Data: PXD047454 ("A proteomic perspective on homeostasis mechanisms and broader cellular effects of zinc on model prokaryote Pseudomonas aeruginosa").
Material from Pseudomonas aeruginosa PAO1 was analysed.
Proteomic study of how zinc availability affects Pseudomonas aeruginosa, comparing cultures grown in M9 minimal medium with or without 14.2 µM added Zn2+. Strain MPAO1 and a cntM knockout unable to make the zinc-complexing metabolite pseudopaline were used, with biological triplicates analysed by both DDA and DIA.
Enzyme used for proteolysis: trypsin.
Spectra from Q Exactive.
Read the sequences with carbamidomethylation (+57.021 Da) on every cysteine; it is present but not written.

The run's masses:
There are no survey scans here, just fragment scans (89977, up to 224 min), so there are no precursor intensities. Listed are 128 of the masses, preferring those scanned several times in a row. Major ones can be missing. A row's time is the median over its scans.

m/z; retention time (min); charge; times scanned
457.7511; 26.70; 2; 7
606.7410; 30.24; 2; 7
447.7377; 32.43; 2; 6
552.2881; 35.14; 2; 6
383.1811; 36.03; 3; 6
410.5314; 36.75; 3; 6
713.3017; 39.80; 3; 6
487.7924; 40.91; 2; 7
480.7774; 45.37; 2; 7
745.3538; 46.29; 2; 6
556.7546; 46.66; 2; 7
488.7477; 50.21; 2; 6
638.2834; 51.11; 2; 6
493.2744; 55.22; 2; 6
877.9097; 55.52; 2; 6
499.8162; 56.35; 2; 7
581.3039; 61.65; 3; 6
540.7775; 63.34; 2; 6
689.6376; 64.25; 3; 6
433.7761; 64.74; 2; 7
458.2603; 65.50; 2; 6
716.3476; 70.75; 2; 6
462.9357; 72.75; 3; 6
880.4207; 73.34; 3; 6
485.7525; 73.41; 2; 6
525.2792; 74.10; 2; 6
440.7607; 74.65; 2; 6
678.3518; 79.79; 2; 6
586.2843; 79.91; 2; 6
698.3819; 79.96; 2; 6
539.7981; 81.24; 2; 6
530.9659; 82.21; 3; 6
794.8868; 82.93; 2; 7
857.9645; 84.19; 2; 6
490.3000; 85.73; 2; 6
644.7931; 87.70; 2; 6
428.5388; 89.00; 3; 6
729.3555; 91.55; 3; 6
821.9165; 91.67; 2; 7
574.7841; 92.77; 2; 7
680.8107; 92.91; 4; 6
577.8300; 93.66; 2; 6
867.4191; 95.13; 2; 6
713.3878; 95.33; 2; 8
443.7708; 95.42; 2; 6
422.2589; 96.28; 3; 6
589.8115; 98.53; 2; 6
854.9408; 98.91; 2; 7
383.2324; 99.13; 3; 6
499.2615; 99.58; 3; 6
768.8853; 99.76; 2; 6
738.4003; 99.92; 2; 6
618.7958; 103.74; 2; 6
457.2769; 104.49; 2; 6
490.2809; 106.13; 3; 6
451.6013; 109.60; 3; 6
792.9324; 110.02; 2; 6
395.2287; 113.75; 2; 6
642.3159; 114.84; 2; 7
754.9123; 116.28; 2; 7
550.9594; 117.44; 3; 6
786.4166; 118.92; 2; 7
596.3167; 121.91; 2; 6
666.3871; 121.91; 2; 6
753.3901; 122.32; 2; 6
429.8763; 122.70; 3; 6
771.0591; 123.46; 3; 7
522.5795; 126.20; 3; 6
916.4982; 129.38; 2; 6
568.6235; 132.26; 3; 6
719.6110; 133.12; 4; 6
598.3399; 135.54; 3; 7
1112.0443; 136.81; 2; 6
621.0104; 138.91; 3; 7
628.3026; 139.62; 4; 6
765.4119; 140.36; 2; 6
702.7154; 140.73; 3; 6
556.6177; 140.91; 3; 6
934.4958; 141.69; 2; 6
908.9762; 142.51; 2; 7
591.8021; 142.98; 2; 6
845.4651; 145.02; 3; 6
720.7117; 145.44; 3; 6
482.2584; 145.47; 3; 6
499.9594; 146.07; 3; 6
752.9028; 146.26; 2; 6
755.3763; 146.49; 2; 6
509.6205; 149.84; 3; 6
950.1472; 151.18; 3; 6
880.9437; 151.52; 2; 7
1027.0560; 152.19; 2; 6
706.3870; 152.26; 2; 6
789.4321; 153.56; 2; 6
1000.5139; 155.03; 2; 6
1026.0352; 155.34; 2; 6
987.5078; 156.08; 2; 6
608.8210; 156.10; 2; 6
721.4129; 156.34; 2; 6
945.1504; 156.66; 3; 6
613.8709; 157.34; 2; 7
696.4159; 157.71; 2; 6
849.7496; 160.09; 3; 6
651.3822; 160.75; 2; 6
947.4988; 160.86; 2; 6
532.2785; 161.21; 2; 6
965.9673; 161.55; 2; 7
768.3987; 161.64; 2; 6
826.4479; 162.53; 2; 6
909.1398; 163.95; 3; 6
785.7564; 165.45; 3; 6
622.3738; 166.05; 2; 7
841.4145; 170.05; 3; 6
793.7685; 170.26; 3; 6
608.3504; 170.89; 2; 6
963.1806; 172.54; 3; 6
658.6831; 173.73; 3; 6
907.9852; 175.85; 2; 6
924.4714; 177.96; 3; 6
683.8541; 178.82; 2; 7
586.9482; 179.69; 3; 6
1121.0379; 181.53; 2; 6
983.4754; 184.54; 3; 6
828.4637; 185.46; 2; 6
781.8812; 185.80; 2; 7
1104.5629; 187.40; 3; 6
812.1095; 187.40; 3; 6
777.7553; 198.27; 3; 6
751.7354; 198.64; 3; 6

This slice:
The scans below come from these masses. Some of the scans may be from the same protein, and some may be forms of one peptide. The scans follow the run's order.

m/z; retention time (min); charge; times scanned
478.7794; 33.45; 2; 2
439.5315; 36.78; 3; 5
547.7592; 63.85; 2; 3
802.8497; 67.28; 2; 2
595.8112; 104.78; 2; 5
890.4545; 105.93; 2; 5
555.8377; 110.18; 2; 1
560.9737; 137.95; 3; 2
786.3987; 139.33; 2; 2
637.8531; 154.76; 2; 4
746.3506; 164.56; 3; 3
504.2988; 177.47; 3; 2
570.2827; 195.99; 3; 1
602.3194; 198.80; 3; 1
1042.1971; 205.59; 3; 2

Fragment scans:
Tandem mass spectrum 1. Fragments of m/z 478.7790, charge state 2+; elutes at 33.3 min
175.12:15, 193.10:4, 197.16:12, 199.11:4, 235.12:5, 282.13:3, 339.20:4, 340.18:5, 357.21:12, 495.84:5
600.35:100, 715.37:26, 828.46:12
Interpretation: KLDPTQVR, very high
Source protein: Glutamate--tRNA ligase (gltX, Q9XCL6)
Peak labels: 600.35: y5, 715.37: y6, 175.12: y1, 828.46: y7, 357.21: b3, 340.18: b3-NH3, 339.20: b3-H2O, 199.11: int. PT

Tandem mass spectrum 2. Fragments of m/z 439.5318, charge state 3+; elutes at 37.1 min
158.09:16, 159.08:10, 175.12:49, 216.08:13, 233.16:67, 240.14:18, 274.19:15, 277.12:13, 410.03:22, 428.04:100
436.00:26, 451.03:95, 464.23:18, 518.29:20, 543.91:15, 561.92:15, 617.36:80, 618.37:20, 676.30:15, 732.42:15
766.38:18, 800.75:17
Interpretation: no confident match

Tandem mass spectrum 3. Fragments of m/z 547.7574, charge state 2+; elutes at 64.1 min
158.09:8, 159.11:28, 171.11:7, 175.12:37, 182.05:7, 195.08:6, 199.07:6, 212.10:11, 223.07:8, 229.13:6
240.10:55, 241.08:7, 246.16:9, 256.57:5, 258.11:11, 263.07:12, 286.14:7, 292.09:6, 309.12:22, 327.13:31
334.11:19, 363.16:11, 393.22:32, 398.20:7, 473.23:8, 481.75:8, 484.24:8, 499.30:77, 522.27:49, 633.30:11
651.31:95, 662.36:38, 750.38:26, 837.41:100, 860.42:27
Interpretation: EQSVEEFAR, very high
Source protein: Glutamate--tRNA ligase (gltX, Q9XCL6)
Peak labels: 837.41: y7, 651.31: y5, 240.10: b2-H2O, 522.27: y4, 175.12: y1, 393.22: y3, 327.13: b3-H2O, 750.38: y6, 258.11: b2, 633.30: y5-H2O, 246.16: y2, 158.09: y1-NH3, 241.08: b2-NH3, 229.13: y2-NH3

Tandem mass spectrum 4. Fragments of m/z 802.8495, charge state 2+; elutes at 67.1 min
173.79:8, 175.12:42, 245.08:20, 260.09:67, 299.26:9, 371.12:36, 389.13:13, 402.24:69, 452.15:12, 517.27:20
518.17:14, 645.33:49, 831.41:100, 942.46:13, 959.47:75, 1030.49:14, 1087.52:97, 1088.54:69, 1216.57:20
Interpretation: SGDEEGAQWQDGAVR, very high
Source protein: 3-methylmercaptopropionyl-CoA dehydrogenase (PA4199, Q9HWI2)
Peak labels: 831.41: y7, 1087.52: y10, 959.47: y8, 402.24: y4, 260.09: b3, 645.33: y6, 175.12: y1, 371.12: b4-H2O, 1216.57: y11, 245.08: int. DE, 517.27: y5, 518.17: b5, 389.13: b4

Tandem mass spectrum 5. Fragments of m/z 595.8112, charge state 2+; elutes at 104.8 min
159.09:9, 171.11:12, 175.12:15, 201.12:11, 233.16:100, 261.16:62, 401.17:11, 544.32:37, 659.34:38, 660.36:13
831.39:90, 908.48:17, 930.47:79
Interpretation: FLVGDDGALGAR, high
Source protein: 3-methylmercaptopropionyl-CoA dehydrogenase (PA4199, Q9HWI2)
Peak labels: 233.16: a2, 831.39: y9, 930.47: y10, 261.16: b2, 659.34: y7, 544.32: y6, 175.12: y1, 171.11: int. LG

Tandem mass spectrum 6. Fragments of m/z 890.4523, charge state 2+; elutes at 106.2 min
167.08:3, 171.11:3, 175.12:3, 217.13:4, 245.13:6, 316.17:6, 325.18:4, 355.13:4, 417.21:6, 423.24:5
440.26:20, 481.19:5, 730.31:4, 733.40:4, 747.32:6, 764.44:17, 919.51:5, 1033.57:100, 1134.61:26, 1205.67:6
Interpretation: TDNPFATPTAPVQPPAR, high
Source protein: Transmembrane protein (PA0064, Q9I768)
Peak labels: 1033.57: y10, 1134.61: y11, 440.26: y4, 764.44: y7, 316.17: int. PFA, 1205.67: y12, 747.32: b7, 245.13: int. PF, 417.21: int. PFAT, 919.51: y9-NH3, 423.24: y4-NH3, 730.31: b7-NH3, 217.13: int. PF-CO, 325.18: int. PVQ, 175.12: y1

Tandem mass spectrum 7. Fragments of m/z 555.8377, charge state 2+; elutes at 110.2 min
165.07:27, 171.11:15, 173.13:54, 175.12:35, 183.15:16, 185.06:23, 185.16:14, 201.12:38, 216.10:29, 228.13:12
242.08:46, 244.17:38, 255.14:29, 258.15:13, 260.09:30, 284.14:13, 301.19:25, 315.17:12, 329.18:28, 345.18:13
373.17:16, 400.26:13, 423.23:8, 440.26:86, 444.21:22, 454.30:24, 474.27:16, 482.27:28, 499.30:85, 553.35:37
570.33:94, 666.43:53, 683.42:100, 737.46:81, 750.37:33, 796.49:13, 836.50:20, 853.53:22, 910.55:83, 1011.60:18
Interpretation: VTGGLLAPLNR, high
Source protein: 3-methylmercaptopropionyl-CoA dehydrogenase (PA4199, Q9HWI2)
Peak labels: 683.42: y6, 570.33: y5, 499.30: y4, 910.55: y9, 173.13: a2, 201.12: b2, 175.12: y1, 216.10: int. TGG, 329.18: int. TGGL, 482.27: y4-NH3, 853.53: y8, 836.50: y8-NH3, 1011.60: y10, 171.11: int. GL, 796.49: y7, 258.15: b3, 228.13: int. LN, 315.17: b4
Likely interfering peptide: DSGLAIIPAPR/2 at m/z 555.32, with 260.09: b3, 373.17: b4, 440.26: y4, 444.21: b5, 553.35: y5, 666.43: y6, 737.46: y7

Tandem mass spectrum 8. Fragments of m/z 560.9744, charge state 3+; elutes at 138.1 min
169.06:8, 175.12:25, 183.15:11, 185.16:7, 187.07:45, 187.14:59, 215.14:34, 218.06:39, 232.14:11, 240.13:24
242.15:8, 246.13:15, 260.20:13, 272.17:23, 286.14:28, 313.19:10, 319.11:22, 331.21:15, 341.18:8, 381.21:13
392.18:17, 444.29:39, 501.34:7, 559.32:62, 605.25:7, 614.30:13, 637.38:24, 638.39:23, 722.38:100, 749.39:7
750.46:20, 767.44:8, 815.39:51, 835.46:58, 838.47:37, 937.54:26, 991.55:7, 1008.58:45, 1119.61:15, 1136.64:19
Interpretation: ITGCIQAVAEHLQLK, very high
Source protein: Glutamate--tRNA ligase (gltX, Q9XCL6)
Peak labels: 187.14: a2, 1008.58: y9, 838.47: y7, 215.14: b2, 937.54: y8, 319.11: int. TGC, 1136.64: y10, 1119.61: y10-NH3, 260.20: y2, 313.19: int. IQA, 242.15: int. AVA, 767.44: y6, 501.34: y4, 991.55: y9-NH3
Likely interfering peptide: GRPLVNLLPLDEGER/3 at m/z 559.98, with 175.12: y1, 605.25: y5, 637.38: b6, 750.46: b7, 815.39: y7

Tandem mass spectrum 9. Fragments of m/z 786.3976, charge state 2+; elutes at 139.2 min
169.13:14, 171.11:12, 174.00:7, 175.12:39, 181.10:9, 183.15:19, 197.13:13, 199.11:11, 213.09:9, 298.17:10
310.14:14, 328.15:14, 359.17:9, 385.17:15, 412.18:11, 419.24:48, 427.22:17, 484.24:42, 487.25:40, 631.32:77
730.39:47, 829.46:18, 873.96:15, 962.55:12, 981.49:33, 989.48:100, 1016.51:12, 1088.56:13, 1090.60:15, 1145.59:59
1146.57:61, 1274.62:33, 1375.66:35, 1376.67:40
Interpretation: VPTEGVCVVPDMLR, very high
Source protein: Glutamate--tRNA ligase (gltX, Q9XCL6)
Peak labels: 989.48: y8, 631.32: y5, 1145.59: y10, 419.24: y3, 730.39: y6, 484.24: b5, 1376.67: y12 iso1, 175.12: y1, 1375.66: y12, 1274.62: y11, 829.46: y7, 427.22: b4, 385.17: int. PTEG, 169.13: a2, 328.15: int. PTE, 310.14: int. PTE-H2O, 197.13: b2, 1088.56: y9, 171.11: int. PT-CO, 199.11: int. PT, 298.17: b3, 359.17: int. VCV, 181.10: int. PT-H2O, 213.09: int. PD

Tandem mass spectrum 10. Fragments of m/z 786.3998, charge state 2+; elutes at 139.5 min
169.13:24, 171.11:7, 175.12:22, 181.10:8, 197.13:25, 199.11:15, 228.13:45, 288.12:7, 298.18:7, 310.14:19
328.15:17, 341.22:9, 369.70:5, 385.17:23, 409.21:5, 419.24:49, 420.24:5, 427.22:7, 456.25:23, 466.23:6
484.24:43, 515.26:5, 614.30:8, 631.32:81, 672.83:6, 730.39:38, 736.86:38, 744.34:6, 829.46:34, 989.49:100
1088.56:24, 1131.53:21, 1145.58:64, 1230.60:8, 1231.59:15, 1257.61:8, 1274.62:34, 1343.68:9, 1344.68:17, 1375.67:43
Same precursor as scan 9 and at about the same time. Shared peaks include scan 9's y5, y6, y7, y8, y9, y10, y11 and y12.
Interpretation: VPTEGVCVVPDMLR, very high
Source protein: Glutamate--tRNA ligase (gltX, Q9XCL6)
Peak labels: 989.49: y8, 631.32: y5, 1145.58: y10, 419.24: y3, 1375.67: y12, 484.24: b5, 736.86: y13^2, 730.39: y6, 829.46: y7, 1274.62: y11, 197.13: b2, 169.13: a2, 1088.56: y9, 385.17: int. PTEG, 456.25: a5, 175.12: y1, 310.14: int. PTE-H2O, 328.15: int. PTE, 199.11: int. PT, 614.30: y5-NH3, 1257.61: y11-NH3, 181.10: int. PT-H2O, 427.22: b4, 288.12: int. TEG, 298.18: b3, 171.11: int. PT-CO, 466.23: b5-H2O, 409.21: b4-H2O

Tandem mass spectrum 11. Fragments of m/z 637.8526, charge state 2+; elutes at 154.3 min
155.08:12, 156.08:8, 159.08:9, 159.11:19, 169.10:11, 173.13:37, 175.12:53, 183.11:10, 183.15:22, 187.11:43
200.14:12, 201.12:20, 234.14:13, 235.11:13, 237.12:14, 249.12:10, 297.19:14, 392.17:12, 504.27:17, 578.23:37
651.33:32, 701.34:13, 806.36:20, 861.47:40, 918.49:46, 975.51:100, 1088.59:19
Interpretation: VSLGGPIFDLEK, very high
Source protein: Glutamate--tRNA ligase (gltX, Q9XCL6)
Peak labels: 975.51: y9, 918.49: y8, 187.11: b2, 861.47: y7, 173.13: int. SL-CO, 651.33: y5, 201.12: int. SL, 159.11: a2, 1088.59: y10, 504.27: y4, 155.08: int. GP, 169.10: b2-H2O, 183.11: int. SL-H2O

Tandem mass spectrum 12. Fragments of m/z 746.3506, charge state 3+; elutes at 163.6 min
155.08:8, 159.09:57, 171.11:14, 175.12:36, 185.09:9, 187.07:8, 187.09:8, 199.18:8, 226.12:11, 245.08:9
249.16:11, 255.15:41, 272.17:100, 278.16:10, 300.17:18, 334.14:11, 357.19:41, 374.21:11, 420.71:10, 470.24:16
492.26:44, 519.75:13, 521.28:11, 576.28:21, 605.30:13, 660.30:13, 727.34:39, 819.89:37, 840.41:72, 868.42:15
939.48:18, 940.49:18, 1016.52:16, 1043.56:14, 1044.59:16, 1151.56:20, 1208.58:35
Interpretation: WLGIEWDEGPDVGGPHGPYR, high
Source protein: Glutamate--tRNA ligase (gltX, Q9XCL6)
Peak labels: 272.17: a2, 840.41: y8, 159.09: W immonium, 492.26: y4, 357.19: b3, 175.12: y1, 1208.58: y12, 576.28: y11^2, 1151.56: y11, 940.49: y9 iso1, 939.48: y9, 300.17: b2, 171.11: int. LG, 660.30: y13-H2O^2, 420.71: y8^2, 245.08: int. DE, 155.08: int. GP, 187.07: int. EG

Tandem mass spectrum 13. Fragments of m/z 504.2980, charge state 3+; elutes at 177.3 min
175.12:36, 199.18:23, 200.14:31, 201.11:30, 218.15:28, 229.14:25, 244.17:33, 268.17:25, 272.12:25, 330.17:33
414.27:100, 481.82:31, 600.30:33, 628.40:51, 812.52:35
Interpretation: SQAEALVALLTPVAK, high
Source protein: 3-methylmercaptopropionyl-CoA dehydrogenase (PA4199, Q9HWI2)
Peak labels: 414.27: y4, 628.40: y6, 812.52: y8, 600.30: b6, 200.14: y2-H2O, 218.15: y2, 272.12: int. AEA, 268.17: int. PVA

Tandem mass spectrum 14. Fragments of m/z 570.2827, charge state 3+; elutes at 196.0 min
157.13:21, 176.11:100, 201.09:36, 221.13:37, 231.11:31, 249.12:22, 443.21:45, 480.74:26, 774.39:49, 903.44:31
Interpretation: FTLAEMIEHFDLSR, low
Source protein: Glutamate--tRNA ligase (gltX, Q9XCL6), if the peptide is right
Peak labels: 774.39: y6, 443.21: y7-H2O^2, 221.13: a2, 201.09: int. AE, 903.44: y7, 231.11: b2-H2O, 249.12: b2

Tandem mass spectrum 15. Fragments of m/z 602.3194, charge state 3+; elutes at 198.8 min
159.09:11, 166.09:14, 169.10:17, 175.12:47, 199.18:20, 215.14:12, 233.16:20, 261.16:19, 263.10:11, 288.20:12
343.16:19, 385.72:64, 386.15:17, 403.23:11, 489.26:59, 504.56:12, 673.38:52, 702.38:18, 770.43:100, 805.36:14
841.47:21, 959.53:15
Interpretation: FLLNDVFDAPALWQR, very high
Source protein: 3-methylmercaptopropionyl-CoA dehydrogenase (PA4199, Q9HWI2)
Peak labels: 770.43: y6, 385.72: y6^2, 489.26: y3, 673.38: y5, 175.12: y1, 841.47: y7, 233.16: a2, 343.16: int. LND, 261.16: b2, 702.38: b6, 169.10: int. AP, 263.10: int. FD, 159.09: W immonium

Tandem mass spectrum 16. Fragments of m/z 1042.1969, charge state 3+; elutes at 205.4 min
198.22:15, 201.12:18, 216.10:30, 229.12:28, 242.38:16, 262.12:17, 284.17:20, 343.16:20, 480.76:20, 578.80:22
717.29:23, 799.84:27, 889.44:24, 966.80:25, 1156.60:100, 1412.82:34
Interpretation: VENFSQIAPLAGFFFSGGVPLDASLFEHK, low
Source protein: Glutamate--tRNA ligase (gltX, Q9XCL6), if the peptide is right
Peak labels: 1156.60: y10, 216.10: int. SQ, 229.12: b2, 889.44: b8, 578.80: y10^2, 284.17: y2, 343.16: b3, 201.12: a2

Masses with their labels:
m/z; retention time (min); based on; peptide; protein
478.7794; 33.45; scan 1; KLDPTQVR; gltX
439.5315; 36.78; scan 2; unknown; -
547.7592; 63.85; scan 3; EQSVEEFAR; gltX
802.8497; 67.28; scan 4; SGDEEGAQWQDGAVR; 3-methylmercaptopropionyl-CoA dehydrogenase (Q9HWI2)
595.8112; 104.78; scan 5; FLVGDDGALGAR; 3-methylmercaptopropionyl-CoA dehydrogenase (Q9HWI2)
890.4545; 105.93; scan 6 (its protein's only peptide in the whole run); TDNPFATPTAPVQPPAR; Transmembrane protein (Q9I768) (rests on one peptide)
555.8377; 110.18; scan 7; VTGGLLAPLNR; 3-methylmercaptopropionyl-CoA dehydrogenase (Q9HWI2)
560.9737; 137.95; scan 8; ITGCIQAVAEHLQLK; gltX
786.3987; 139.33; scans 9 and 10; VPTEGVCVVPDMLR; gltX
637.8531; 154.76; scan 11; VSLGGPIFDLEK; gltX
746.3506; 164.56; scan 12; WLGIEWDEGPDVGGPHGPYR; gltX
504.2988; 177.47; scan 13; SQAEALVALLTPVAK; 3-methylmercaptopropionyl-CoA dehydrogenase (Q9HWI2)
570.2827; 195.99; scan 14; FTLAEMIEHFDLSR (uncertain); gltX, if the peptide is right
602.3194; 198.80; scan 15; FLLNDVFDAPALWQR; 3-methylmercaptopropionyl-CoA dehydrogenase (Q9HWI2)
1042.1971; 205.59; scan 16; VENFSQIAPLAGFFFSGGVPLDASLFEHK (uncertain); gltX, if the peptide is right

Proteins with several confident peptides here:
- Scans 1, 3, 8, 9, 10, 11 and 12: 6 peptides of Glutamate--tRNA ligase (gltX, Q9XCL6). These scans cover residues 64-83, 158-171, 306-317, 328-336, 388-395 and 416-430 of its 494 residues. Scans 14 and 16 may belong here too.
- Scans 4, 5, 7, 13 and 15: 5 peptides of 3-methylmercaptopropionyl-CoA dehydrogenase (PA4199, Q9HWI2). These scans cover residues 13-27, 50-75, 236-247 and 385-399 of its 593 residues.